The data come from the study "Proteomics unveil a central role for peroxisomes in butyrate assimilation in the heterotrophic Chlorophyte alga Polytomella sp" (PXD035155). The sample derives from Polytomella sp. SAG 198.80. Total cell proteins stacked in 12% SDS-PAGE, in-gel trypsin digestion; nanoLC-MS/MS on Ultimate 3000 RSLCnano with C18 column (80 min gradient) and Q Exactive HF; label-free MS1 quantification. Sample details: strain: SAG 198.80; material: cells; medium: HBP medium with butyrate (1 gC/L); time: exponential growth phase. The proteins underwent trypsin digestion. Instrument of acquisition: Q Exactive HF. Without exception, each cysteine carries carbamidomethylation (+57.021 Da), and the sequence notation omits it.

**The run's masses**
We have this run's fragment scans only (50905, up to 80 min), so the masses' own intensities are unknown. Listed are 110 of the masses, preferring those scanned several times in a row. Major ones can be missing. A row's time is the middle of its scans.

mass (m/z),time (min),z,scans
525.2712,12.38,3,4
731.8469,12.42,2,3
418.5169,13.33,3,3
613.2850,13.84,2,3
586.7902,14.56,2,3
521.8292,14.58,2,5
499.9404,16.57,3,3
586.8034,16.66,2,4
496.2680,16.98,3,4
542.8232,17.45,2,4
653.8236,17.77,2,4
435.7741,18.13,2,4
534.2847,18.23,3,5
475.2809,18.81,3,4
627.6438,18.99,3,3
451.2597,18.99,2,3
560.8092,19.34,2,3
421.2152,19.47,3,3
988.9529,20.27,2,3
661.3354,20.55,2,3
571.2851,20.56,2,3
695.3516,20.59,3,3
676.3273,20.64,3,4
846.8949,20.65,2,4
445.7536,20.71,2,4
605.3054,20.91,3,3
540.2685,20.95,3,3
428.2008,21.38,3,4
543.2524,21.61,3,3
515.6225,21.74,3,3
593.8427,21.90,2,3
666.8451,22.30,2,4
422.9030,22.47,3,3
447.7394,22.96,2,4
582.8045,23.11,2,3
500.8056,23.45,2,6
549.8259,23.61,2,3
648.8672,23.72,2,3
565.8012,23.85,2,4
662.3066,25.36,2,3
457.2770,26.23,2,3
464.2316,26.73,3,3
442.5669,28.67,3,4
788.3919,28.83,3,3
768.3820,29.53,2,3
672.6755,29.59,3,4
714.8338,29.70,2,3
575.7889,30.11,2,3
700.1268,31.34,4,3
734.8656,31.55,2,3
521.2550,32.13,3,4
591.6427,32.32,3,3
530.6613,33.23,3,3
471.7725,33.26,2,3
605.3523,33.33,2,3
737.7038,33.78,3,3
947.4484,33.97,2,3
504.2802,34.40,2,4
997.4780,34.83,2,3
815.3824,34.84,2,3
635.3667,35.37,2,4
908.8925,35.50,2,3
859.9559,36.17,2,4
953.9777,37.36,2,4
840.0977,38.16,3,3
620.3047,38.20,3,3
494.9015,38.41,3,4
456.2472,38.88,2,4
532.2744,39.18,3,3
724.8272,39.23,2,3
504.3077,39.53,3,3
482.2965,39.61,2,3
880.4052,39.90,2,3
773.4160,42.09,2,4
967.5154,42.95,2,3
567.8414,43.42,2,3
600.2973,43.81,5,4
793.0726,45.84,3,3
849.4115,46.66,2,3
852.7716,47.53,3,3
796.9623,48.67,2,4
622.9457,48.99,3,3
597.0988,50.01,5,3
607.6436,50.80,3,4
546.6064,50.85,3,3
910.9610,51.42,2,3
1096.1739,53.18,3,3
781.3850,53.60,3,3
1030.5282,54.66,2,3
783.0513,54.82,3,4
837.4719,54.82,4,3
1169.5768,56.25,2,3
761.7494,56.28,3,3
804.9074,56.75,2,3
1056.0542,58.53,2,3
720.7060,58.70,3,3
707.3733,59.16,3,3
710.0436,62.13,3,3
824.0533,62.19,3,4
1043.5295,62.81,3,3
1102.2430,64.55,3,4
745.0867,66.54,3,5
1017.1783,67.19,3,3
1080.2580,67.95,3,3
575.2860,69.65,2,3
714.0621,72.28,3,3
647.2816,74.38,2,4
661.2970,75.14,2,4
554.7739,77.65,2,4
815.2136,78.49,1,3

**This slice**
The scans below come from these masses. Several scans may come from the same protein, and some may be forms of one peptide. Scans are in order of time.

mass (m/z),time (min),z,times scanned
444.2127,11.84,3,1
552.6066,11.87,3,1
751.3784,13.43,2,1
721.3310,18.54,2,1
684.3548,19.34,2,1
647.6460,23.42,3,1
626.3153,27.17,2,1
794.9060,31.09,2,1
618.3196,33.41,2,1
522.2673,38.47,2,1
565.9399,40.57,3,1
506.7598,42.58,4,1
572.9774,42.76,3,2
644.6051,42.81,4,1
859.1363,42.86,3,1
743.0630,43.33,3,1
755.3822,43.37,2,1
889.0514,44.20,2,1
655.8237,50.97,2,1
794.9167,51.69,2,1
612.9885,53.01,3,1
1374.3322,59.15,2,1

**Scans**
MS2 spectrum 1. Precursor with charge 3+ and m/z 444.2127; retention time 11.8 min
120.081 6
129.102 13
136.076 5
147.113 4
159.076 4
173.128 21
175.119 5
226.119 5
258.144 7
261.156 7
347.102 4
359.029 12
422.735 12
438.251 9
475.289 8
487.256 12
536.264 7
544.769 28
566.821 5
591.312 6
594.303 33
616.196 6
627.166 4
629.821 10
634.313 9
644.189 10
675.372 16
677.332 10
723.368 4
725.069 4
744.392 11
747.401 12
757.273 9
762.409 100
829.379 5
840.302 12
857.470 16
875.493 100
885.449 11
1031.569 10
Best match: VCDACHITLNK, high
Source protein: Serine hydroxymethyltransferase (PPAR00522_LOCUS6047, A0A7S0YGU1, Polytomella parva)
Marked peaks: 129.102 y1-H2O | 147.113 y1 | 261.156 y2 | 475.289 y4 | 536.264 y9++ | 885.449 y7

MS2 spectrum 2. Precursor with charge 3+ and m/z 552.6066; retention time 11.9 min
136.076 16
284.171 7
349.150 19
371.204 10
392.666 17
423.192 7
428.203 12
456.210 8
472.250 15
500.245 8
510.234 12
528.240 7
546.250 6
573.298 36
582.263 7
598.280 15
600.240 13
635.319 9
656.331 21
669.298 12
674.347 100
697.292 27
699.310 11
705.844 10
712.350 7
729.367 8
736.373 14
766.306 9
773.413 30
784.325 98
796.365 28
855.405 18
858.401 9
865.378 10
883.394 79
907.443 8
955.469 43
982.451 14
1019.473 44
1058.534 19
Best match: SPFEHADVVTTTSHK, very high
Source protein: Serine hydroxymethyltransferase (PPAR00522_LOCUS6047, A0A7S0YGU1, Polytomella parva)
Marked peaks: 284.171 y2 | 371.204 y3 | 392.666 b7++ | 472.250 y4 | 573.298 y5 | 582.263 PFEHA internal | 656.331 y6-H2O | 669.298 b6 | 674.347 y6 | 697.292 PFEHAD internal | 773.413 y7 | 784.325 b7 | 865.378 b8-H2O | 883.394 b8

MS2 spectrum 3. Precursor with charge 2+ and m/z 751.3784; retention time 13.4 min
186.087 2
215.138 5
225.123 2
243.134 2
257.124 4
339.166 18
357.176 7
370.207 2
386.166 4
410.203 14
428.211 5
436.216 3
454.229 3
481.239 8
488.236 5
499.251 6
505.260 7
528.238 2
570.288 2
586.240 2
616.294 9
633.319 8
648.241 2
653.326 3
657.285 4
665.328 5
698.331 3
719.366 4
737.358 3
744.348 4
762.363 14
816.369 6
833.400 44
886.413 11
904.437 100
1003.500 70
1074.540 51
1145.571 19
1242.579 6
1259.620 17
Best match: ELNAAVAAEQQETK, very high
Source protein: Membrane insertase YidC/Oxa/ALB C-terminal domain-containing protein (PPAR00522_LOCUS14519, A0A7S0VCD6, Polytomella parva)
Marked peaks: 186.087 NA internal | 215.138 a2 | 225.123 b2-H2O | 243.134 b2 | 257.124 QQ internal | 339.166 b3-H2O | 357.176 b3 | 370.207 LNAA internal | 386.166 EQQ internal | 410.203 b4-H2O | 428.211 b4 | 481.239 b5-H2O | 488.236 y4-NH3 | 499.251 b5 | 505.260 y4 | 616.294 y5-NH3 | 633.319 y5 | 744.348 y6-H2O | 762.363 y6 | 816.369 y7-NH3 | 833.400 y7 | 886.413 y8-H2O | 904.437 y8 | 1003.500 y9 | 1074.540 y10 | 1145.571 y11 | 1242.579 y12-NH3 | 1259.620 y12

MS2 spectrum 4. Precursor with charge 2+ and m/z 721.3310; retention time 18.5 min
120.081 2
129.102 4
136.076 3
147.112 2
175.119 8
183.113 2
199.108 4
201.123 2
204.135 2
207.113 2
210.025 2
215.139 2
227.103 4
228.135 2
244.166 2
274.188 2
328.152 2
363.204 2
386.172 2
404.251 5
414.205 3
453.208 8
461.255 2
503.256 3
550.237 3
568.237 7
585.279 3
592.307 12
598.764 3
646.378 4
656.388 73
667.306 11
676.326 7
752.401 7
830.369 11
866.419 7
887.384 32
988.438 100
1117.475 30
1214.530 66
Best match: LNPETGYVDYDR, very high
Source protein: Serine hydroxymethyltransferase (PPAR00522_LOCUS6047, A0A7S0YGU1, Polytomella parva)
Marked peaks: 136.076 imm Y | 175.119 y1 | 199.108 PE-CO internal | 227.103 PE internal | 228.135 b2 | 328.152 PET internal | 453.208 y3 | 550.237 y9-H2O++ | 568.237 y4 | 598.764 y10-H2O++ | 667.306 y5 | 830.369 y6 | 887.384 y7 | 988.438 y8 | 1117.475 y9 | 1214.530 y10

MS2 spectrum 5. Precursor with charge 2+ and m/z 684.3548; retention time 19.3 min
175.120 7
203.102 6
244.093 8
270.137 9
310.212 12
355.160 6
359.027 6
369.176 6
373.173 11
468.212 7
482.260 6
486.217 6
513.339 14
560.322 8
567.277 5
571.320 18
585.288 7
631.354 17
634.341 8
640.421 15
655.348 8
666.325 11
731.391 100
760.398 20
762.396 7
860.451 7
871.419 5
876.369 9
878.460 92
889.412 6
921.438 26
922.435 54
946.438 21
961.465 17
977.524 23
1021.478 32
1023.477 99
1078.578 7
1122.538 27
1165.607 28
Best match: TTSTVFPSAETVK, very high
Source protein: Membrane insertase YidC/Oxa/ALB C-terminal domain-containing protein (PPAR00522_LOCUS14519, A0A7S0VCD6, Polytomella parva)
Marked peaks: 203.102 b2 | 373.173 b4-H2O | 486.217 PSAET internal | 585.288 PSAETV internal | 634.341 y6 | 731.391 y7 | 860.451 y8-H2O | 878.460 y8 | 977.524 y9 | 1021.478 b10 | 1078.578 y10 | 1122.538 b11 | 1165.607 y11

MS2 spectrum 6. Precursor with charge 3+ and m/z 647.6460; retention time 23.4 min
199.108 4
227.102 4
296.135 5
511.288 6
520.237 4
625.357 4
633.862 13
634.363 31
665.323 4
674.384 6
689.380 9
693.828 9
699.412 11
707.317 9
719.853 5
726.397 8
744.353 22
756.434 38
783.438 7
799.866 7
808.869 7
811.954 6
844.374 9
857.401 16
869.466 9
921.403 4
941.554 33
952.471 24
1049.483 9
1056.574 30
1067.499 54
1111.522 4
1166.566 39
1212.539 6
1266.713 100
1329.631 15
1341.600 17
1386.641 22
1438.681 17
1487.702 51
Relative to scan 4, this peptide measures about 499.27 Da heavier. Shifted by that mass: scan 4's y1 to 674.384 (y5 here), y3 to 952.471 (y7 here), y4 to 1067.499 (y8 here), y5 to 1166.566 (y9 here), y6 to 1329.631 (y10 here).
Best match: LNPETGYVDYDRLEEK, very high
Source protein: Serine hydroxymethyltransferase (PPAR00522_LOCUS6047, A0A7S0YGU1, Polytomella parva)
Marked peaks: 199.108 PE-CO internal | 227.102 PE internal | 665.323 y10++ | 674.384 y5 | 693.828 y11++ | 744.353 y12++ | 799.866 y13-H2O++ | 808.869 y13++ | 857.401 y14++ | 952.471 y7 | 1049.483 y8-H2O | 1067.499 y8 | 1166.566 y9 | 1329.631 y10 | 1386.641 y11 | 1487.702 y12
Likely co-fragmented peptide: VTDGLGQPIDGKGPLTNVR, charge 3, m/z 646.35; its peaks: 699.412 y6 | 756.434 y7 | 941.554 y9 | 1056.574 y10 | 1266.713 y12

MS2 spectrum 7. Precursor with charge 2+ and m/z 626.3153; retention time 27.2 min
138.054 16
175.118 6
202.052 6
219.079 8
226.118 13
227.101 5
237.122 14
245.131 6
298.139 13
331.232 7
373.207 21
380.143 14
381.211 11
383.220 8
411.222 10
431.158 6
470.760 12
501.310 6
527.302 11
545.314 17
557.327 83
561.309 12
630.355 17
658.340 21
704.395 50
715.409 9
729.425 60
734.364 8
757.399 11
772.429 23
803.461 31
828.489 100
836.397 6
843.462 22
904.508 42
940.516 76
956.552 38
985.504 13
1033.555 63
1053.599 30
Best match: AM[Oxidation]ETVFPEALK, very high
Source protein: Serine hydroxymethyltransferase (PPAR00522_LOCUS6047, A0A7S0YGU1, Polytomella parva)
Marked peaks: 219.079 b2 | 298.139 PEA internal | 331.232 y3 | 411.222 PEAL internal | 431.158 b4-H2O | 557.327 y5 | 704.395 y6 | 803.461 y7 | 904.508 y8 | 1033.555 y9

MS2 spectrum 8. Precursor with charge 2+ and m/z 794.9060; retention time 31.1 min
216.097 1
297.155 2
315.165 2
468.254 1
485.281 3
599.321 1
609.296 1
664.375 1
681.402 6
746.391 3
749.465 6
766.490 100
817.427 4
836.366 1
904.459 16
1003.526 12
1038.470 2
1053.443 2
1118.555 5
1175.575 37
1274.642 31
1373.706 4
Best match: NTVVGDVSAFNPGGVR, very high
Source protein: Serine hydroxymethyltransferase (PPAR00522_LOCUS6047, A0A7S0YGU1, Polytomella parva)
Marked peaks: 216.097 b2 | 297.155 b3-H2O | 315.165 b3 | 468.254 y5-NH3 | 485.281 y5 | 599.321 y6 | 746.391 y7 | 817.427 y8 | 904.459 y9 | 1003.526 y10 | 1118.555 y11 | 1175.575 y12 | 1274.642 y13 | 1373.706 y14

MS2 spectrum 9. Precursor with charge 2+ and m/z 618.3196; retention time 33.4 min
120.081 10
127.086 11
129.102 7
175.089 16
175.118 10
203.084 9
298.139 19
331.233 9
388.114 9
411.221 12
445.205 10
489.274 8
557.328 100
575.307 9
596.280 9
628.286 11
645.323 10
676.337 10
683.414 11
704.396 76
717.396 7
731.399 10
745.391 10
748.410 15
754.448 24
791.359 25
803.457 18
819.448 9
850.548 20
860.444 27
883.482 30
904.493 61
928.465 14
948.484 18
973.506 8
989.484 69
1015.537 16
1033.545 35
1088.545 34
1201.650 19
Relative to scan 7, the neutral mass is about 15.99 Da lighter. Shared peaks include scan 7's y3, y5, y6, y7 and y9. Moved by the same mass: that scan's b2 to 203.084.
Best match: AMETVFPEALK, very high
Source protein: Serine hydroxymethyltransferase (PPAR00522_LOCUS6047, A0A7S0YGU1, Polytomella parva)
Marked peaks: 120.081 imm F | 129.102 y1-H2O | 175.089 a2 | 203.084 b2 | 298.139 PEA internal | 331.233 y3 | 411.221 PEAL internal | 445.205 FPEA internal | 557.328 y5 | 704.396 y6 | 803.457 y7 | 1015.537 y9-H2O | 1033.545 y9
Likely co-fragmented peptide: VFEEM[Oxidation]LVEEEIAKDR, charge 3, m/z 618.30; its peaks: 175.118 y1 | 489.274 y4 | 731.399 y6 | 860.444 y7 | 989.484 y8

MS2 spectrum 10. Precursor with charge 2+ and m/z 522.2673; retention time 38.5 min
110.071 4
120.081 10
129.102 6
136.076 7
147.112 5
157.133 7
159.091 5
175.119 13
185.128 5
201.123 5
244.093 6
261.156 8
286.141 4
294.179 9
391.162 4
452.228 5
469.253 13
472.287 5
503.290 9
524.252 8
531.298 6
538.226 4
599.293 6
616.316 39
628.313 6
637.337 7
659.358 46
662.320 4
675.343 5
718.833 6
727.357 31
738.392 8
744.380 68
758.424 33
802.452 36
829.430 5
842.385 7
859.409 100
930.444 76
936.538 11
Best match: LADQFFFR, very high
Source protein: Uncharacterized protein (PPAR00522_LOCUS9866, A0A7S0UZE5, Polytomella parva)
Marked peaks: 120.081 imm F | 157.133 a2 | 175.119 y1 | 185.128 b2 | 244.093 DQ internal | 391.162 DQF internal | 452.228 y3-NH3 | 469.253 y3 | 538.226 DQFF internal | 599.293 y4-NH3 | 616.316 y4 | 727.357 y5-NH3 | 744.380 y5 | 842.385 y6-NH3 | 859.409 y6 | 930.444 y7

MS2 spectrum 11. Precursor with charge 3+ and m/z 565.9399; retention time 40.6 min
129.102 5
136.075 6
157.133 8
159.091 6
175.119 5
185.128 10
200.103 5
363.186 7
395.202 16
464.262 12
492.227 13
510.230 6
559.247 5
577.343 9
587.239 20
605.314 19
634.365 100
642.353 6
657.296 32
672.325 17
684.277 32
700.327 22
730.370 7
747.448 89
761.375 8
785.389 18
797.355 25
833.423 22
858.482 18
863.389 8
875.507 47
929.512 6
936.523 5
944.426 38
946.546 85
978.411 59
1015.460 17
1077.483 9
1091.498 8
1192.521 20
Best match: DADREIYDLIESEK, very high
Source protein: Serine hydroxymethyltransferase (PPAR00522_LOCUS6047, A0A7S0YGU1, Polytomella parva)
Marked peaks: 129.102 y1-H2O | 136.075 imm Y | 363.186 y3 | 492.227 y4 | 559.247 a5 | 587.239 b5 | 605.314 y5 | 672.325 a6 | 700.327 b6 | 833.423 y7 | 863.389 b7 | 978.411 b8 | 1091.498 b9

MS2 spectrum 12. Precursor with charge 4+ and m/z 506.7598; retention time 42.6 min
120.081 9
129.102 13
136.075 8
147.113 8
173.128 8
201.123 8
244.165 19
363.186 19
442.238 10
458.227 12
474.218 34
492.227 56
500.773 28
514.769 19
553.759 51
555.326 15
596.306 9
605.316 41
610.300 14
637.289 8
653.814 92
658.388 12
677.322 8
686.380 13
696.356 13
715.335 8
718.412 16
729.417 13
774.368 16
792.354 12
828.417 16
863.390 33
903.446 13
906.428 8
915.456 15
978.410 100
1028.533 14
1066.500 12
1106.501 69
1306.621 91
Against scan 11, the neutral mass is about 328.21 Da heavier. The peaks in common include scan 11's y3, y4 and y5. Moved by the same mass: that scan's b5 to 915.456 (b8 here), b6 to 1028.533 (b9 here), b8 to 1306.621 (b11 here).
Best match: SLKDADREIYDLIESEK, very high
Source protein: Serine hydroxymethyltransferase (PPAR00522_LOCUS6047, A0A7S0YGU1, Polytomella parva)
Marked peaks: 129.102 y1-H2O | 136.075 imm Y | 147.113 y1 | 173.128 a2 | 201.123 b2 | 363.186 y3 | 458.227 b8++ | 474.218 y4-H2O | 492.227 y4 | 514.769 b9++ | 596.306 b10++ | 605.316 y5 | 653.814 b11++ | 903.446 y15-H2O++ | 915.456 b8 | 1028.533 b9 | 1306.621 b11

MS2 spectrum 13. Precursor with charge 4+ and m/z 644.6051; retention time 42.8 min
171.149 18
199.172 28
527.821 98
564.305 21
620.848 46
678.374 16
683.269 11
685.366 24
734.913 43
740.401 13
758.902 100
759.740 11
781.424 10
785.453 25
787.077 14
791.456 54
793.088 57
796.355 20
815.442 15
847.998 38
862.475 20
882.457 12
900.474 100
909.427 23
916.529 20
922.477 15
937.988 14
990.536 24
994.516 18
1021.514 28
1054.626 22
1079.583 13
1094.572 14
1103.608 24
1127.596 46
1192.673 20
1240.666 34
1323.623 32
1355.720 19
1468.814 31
Best match: VVTGGTDNHLILWDLRPQGLVGSK, high
Source protein: Serine hydroxymethyltransferase (PPAR00522_LOCUS6047, A0A7S0YGU1, Polytomella parva)
Marked peaks: 171.149 a2 | 527.821 y10++ | 678.374 y12++ | 734.913 y13++ | 740.401 y20+++ | 781.424 b22+++ | 785.453 y8 | 791.456 y14++ | 793.088 y22+++ | 847.998 y15++ | 916.529 y16++ | 1054.626 y10 | 1355.720 y12 | 1468.814 y13

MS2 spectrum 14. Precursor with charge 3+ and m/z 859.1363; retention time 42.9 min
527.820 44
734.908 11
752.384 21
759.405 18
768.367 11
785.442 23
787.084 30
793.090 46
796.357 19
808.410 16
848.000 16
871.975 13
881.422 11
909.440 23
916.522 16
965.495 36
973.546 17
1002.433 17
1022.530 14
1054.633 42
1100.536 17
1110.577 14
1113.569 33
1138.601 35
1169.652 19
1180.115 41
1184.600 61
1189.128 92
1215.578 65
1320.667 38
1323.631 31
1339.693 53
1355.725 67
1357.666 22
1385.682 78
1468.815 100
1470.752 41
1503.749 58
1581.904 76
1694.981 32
The same neutral mass as scan 13, at another charge and at about the same time. Shared peaks include scan 13's y10, y10++, y12, y13, y13++, y15++, y16++ and y22+++.
Best match: VVTGGTDNHLILWDLRPQGLVGSK, high
Source protein: Serine hydroxymethyltransferase (PPAR00522_LOCUS6047, A0A7S0YGU1, Polytomella parva)
Marked peaks: 527.820 y10++ | 734.908 y13++ | 752.384 b14-H2O++ | 759.405 y21+++ | 785.442 y8 | 793.090 y22+++ | 848.000 y15++ | 881.422 b9 | 916.522 y16++ | 973.546 y17++ | 1022.530 y18-NH3++ | 1054.633 y10 | 1138.601 y21++ | 1169.652 y11 | 1180.115 y22-H2O++ | 1189.128 y22++ | 1355.725 y12 | 1468.815 y13 | 1503.749 b14-H2O | 1581.904 y14 | 1694.981 y15

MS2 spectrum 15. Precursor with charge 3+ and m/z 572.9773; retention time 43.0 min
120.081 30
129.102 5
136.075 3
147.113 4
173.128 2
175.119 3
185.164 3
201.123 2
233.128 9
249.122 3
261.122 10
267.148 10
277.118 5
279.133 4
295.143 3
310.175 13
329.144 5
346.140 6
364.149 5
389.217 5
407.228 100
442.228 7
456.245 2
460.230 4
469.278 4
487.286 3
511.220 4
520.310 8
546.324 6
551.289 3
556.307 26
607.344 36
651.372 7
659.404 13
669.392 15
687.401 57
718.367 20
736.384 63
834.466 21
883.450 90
Best match: KVSATSIFFESLPYK, very high
Source protein: Serine hydroxymethyltransferase (PPAR00522_LOCUS6047, A0A7S0YGU1, Polytomella parva)
Marked peaks: 120.081 imm F | 129.102 y1-H2O | 136.075 imm Y | 147.113 y1 | 173.128 SI-CO internal | 201.123 SI internal | 233.128 PY-CO internal | 249.122 FE-CO internal | 261.122 PY internal | 267.148 FF-CO internal | 277.118 FE internal | 295.143 FF internal | 310.175 y2 | 346.140 FES-H2O internal | 364.149 FES internal | 389.217 y3-H2O | 407.228 y3 | 442.228 y7++ | 469.278 b5-H2O | 487.286 b5 | 511.220 FFES internal | 520.310 y4 | 556.307 b6-H2O | 607.344 y5 | 659.404 a7 | 669.392 b7-H2O | 687.401 b7 | 718.367 y6-H2O | 736.384 y6 | 834.466 b8 | 883.450 y7

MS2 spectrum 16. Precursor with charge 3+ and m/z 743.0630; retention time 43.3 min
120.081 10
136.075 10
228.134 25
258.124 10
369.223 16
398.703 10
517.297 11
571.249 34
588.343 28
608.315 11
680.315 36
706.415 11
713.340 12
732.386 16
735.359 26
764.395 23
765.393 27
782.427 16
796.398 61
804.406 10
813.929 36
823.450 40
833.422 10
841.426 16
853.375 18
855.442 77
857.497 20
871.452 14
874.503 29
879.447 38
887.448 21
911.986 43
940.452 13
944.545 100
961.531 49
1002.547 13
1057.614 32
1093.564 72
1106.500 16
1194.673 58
Best match: VGALLM[Oxidation]VDM[Oxidation]AHISGLVAAGELK, high
Source protein: Serine hydroxymethyltransferase (PPAR00522_LOCUS6047, A0A7S0YGU1, Polytomella parva)
Marked peaks: 228.134 b3 | 517.297 y5 | 588.343 y6 | 764.395 y15++ | 813.929 y16++ | 855.442 y17-CH4SO++ | 857.497 y9 | 887.448 y17++ | 944.545 y10 | 1057.614 y11 | 1194.673 y12

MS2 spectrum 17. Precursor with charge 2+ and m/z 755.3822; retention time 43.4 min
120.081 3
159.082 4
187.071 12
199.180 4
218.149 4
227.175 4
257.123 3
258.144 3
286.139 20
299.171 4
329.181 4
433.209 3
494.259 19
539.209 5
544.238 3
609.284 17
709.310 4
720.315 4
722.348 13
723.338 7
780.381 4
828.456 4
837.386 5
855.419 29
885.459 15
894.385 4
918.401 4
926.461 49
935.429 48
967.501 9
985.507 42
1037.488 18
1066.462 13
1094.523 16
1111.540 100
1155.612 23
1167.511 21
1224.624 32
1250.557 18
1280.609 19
Best match: GEVLGQAVFDFEAK, very high
Source protein: Serine hydroxymethyltransferase (PPAR00522_LOCUS6047, A0A7S0YGU1, Polytomella parva)
Marked peaks: 120.081 imm F | 187.071 b2 | 218.149 y2 | 257.123 GQA internal | 258.144 a3 | 286.139 b3 | 299.171 LGQ internal | 329.181 y3-H2O | 433.209 AVFD internal | 494.259 y4 | 539.209 FDFE internal | 609.284 y5 | 855.419 y7 | 926.461 y8 | 1037.488 y9-NH3 | 1111.540 y10 | 1224.624 y11

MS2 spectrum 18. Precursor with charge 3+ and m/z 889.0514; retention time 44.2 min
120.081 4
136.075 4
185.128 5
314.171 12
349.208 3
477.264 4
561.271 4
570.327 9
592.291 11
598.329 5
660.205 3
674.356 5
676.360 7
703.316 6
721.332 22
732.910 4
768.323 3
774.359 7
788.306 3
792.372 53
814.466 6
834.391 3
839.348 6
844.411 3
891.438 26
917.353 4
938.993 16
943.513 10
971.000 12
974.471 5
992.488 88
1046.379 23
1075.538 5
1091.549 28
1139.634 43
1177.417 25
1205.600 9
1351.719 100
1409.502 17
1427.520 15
Best match: NDDDEAKEEMYSFVTVAEDQTTK, very high
Source protein: 60S ribosomal protein L31 (PPAR00522_LOCUS1009, A0A7S0Y7K8, Polytomella parva)
Marked peaks: 120.081 imm F | 136.075 imm Y | 349.208 y3 | 477.264 y4 | 592.291 y5 | 660.205 b6 | 703.316 y6-H2O | 721.332 y6 | 774.359 y7-H2O | 788.306 b7 | 792.372 y7 | 891.438 y8 | 917.353 b8 | 974.471 y9-H2O | 992.488 y9 | 1046.379 b9 | 1091.549 y10 | 1177.417 b10 | 1409.502 b12-H2O | 1427.520 b12
Likely co-fragmented peptide: AIELPDPVENAGAQLIK, charge 2, m/z 889.49; its peaks: 185.128 b2 | 314.171 b3 | 943.513 y9 | 1139.634 y11 | 1351.719 y13

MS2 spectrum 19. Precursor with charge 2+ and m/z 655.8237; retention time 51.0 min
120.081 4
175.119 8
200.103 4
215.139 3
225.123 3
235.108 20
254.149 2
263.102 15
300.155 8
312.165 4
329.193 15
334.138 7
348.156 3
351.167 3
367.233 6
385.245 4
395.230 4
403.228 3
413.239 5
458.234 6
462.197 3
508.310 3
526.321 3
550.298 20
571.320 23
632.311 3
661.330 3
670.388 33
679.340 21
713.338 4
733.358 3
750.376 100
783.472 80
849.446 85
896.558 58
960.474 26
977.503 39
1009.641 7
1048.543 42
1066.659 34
Best match: DFAQVAEFLDR, very high
Source protein: Serine hydroxymethyltransferase (PPAR00522_LOCUS6047, A0A7S0YGU1, Polytomella parva)
Marked peaks: 120.081 imm F | 175.119 y1 | 200.103 AQ internal | 235.108 a2 | 263.102 b2 | 300.155 VAE internal | 334.138 b3 | 348.156 AEF internal | 403.228 y3 | 462.197 b4 | 550.298 y4 | 661.330 y5-H2O | 679.340 y5 | 733.358 y6-NH3 | 750.376 y6 | 849.446 y7 | 960.474 y8-NH3 | 977.503 y8 | 1048.543 y9

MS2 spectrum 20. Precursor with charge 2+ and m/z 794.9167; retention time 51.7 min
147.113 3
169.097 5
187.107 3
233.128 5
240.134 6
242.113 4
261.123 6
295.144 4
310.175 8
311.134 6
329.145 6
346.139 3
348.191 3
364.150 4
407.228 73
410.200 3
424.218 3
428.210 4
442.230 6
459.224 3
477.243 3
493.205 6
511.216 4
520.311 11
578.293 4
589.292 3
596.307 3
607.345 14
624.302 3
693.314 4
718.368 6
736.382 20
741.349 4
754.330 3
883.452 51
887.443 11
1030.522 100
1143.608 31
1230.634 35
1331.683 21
Compared with scan 15, the neutral mass is about 128.09 Da lighter. The peaks in common include scan 15's y1, y2, y3, y4, y5, y6, y7 and y7++.
Best match: VSATSIFFESLPYK, very high
Source protein: Serine hydroxymethyltransferase (PPAR00522_LOCUS6047, A0A7S0YGU1, Polytomella parva)
Marked peaks: 147.113 y1 | 169.097 b2-H2O | 187.107 b2 | 233.128 PY-CO internal | 240.134 b3-H2O | 261.123 PY internal | 295.144 FF internal | 310.175 y2 | 346.139 FES-H2O internal | 348.191 SIF internal | 364.150 FES internal | 407.228 y3 | 428.210 b5-H2O | 442.230 y7++ | 511.216 FFES internal | 520.311 y4 | 607.345 y5 | 718.368 y6-H2O | 736.382 y6 | 883.452 y7 | 1030.522 y8 | 1143.608 y9 | 1230.634 y10 | 1331.683 y11

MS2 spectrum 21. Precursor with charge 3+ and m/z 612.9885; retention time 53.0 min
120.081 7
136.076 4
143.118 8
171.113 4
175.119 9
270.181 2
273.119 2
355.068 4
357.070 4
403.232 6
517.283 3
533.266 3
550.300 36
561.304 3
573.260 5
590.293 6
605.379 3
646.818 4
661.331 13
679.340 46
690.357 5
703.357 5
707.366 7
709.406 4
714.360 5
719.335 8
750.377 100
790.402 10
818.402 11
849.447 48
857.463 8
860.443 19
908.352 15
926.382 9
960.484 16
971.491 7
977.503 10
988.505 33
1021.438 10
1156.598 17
Relative to scan 19, the neutral mass is about 526.31 Da heavier. Recurring here: scan 19's y1, y3, y4, y5, y6, y7 and y8. Moved by the same mass: scan 19's b3 to 860.443 (b8 here), b4 to 988.505 (b9 here).
Best match: GLVEKDFAQVAEFLDR, very high
Source protein: Serine hydroxymethyltransferase (PPAR00522_LOCUS6047, A0A7S0YGU1, Polytomella parva)
Marked peaks: 120.081 imm F | 143.118 a2 | 171.113 b2 | 175.119 y1 | 270.181 b3 | 273.119 y2-NH3 | 403.232 y3 | 533.266 y4-NH3 | 550.300 y4 | 646.818 y11-H2O++ | 661.331 y5-H2O | 679.340 y5 | 750.377 y6 | 849.447 y7 | 860.443 b8 | 960.484 y8-NH3 | 971.491 b9-NH3 | 977.503 y8 | 988.505 b9

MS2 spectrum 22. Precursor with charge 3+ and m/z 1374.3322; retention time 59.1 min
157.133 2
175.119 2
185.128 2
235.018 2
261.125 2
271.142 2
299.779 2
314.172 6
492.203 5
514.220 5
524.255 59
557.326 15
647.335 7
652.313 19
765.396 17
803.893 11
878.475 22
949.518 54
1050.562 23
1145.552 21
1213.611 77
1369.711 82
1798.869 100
Best match: ALEAFGVSDQEWGVNVQPYSGSPANFGVYTALLQPHDR picked at isotope +1, moderate; alternatively ALEAFGVSDQEWGVN[Deamidated]VQPYSGSPANFGVYTALLQPHDR, very low
The extra dalton could be deamidation or an isotope peak.
Source protein: Serine hydroxymethyltransferase (PPAR00522_LOCUS6047, A0A7S0YGU1, Polytomella parva)
Marked peaks under the best match: 157.133 a2 | 175.119 y1 | 185.128 b2 | 314.172 b3 | 492.203 PYSGS internal | 524.255 y4 | 652.313 y5 | 765.396 y6 | 878.475 y7 | 949.518 y8 | 1050.562 y9 | 1145.552 y21++ | 1213.611 y10 | 1369.711 y12

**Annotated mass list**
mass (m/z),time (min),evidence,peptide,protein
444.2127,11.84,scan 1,VCDACHITLNK,Serine hydroxymethyltransferase (A0A7S0YGU1)
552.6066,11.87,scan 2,SPFEHADVVTTTSHK,Serine hydroxymethyltransferase (A0A7S0YGU1)
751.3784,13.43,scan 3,ELNAAVAAEQQETK,Membrane insertase YidC/Oxa/ALB C-terminal domain-containing protein (A0A7S0VCD6)
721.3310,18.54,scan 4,LNPETGYVDYDR,Serine hydroxymethyltransferase (A0A7S0YGU1)
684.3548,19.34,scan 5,TTSTVFPSAETVK,Membrane insertase YidC/Oxa/ALB C-terminal domain-containing protein (A0A7S0VCD6)
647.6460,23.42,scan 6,LNPETGYVDYDRLEEK,Serine hydroxymethyltransferase (A0A7S0YGU1)
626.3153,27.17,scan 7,AM[Oxidation]ETVFPEALK,Serine hydroxymethyltransferase (A0A7S0YGU1)
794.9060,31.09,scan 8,NTVVGDVSAFNPGGVR,Serine hydroxymethyltransferase (A0A7S0YGU1)
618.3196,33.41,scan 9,AMETVFPEALK,Serine hydroxymethyltransferase (A0A7S0YGU1)
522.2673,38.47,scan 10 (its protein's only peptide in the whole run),LADQFFFR,Uncharacterized protein (A0A7S0UZE5) (rests on one peptide)
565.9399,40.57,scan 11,DADREIYDLIESEK,Serine hydroxymethyltransferase (A0A7S0YGU1)
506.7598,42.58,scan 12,SLKDADREIYDLIESEK,Serine hydroxymethyltransferase (A0A7S0YGU1)
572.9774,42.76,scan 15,KVSATSIFFESLPYK,Serine hydroxymethyltransferase (A0A7S0YGU1)
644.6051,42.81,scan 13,VVTGGTDNHLILWDLRPQGLVGSK,Serine hydroxymethyltransferase (A0A7S0YGU1)
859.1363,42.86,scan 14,VVTGGTDNHLILWDLRPQGLVGSK,Serine hydroxymethyltransferase (A0A7S0YGU1)
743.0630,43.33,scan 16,VGALLM[Oxidation]VDM[Oxidation]AHISGLVAAGELK,Serine hydroxymethyltransferase (A0A7S0YGU1)
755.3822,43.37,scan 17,GEVLGQAVFDFEAK,Serine hydroxymethyltransferase (A0A7S0YGU1)
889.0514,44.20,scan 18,NDDDEAKEEMYSFVTVAEDQTTK,60S ribosomal protein L31 (A0A7S0Y7K8)
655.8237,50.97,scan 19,DFAQVAEFLDR,Serine hydroxymethyltransferase (A0A7S0YGU1)
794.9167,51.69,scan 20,VSATSIFFESLPYK,Serine hydroxymethyltransferase (A0A7S0YGU1)
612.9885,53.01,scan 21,GLVEKDFAQVAEFLDR,Serine hydroxymethyltransferase (A0A7S0YGU1)
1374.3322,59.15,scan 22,ALEAFGVSDQEWGVNVQPYSGSPANFGVYTALLQPHDR picked at isotope +1 (uncertain),Serine hydroxymethyltransferase (A0A7S0YGU1)

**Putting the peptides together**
- Scans 1, 2, 4, 6, 7, 8, 9, 11, 12, 13, 14, 15, 16, 17, 19, 20, 21 and 22: 16 peptides of Serine hydroxymethyltransferase (PPAR00522_LOCUS6047, A0A7S0YGU1, Polytomella parva). These scans cover residues 6-33, 92-129, 151-181, 213-249, 274-287, 345-368, 372-398 and 408-423 of its 477 residues.
- Scans 3 and 5: 2 peptides of Membrane insertase YidC/Oxa/ALB C-terminal domain-containing protein (PPAR00522_LOCUS14519, A0A7S0VCD6, Polytomella parva). These scans cover residues 71-83 and 373-386 of its 422 residues.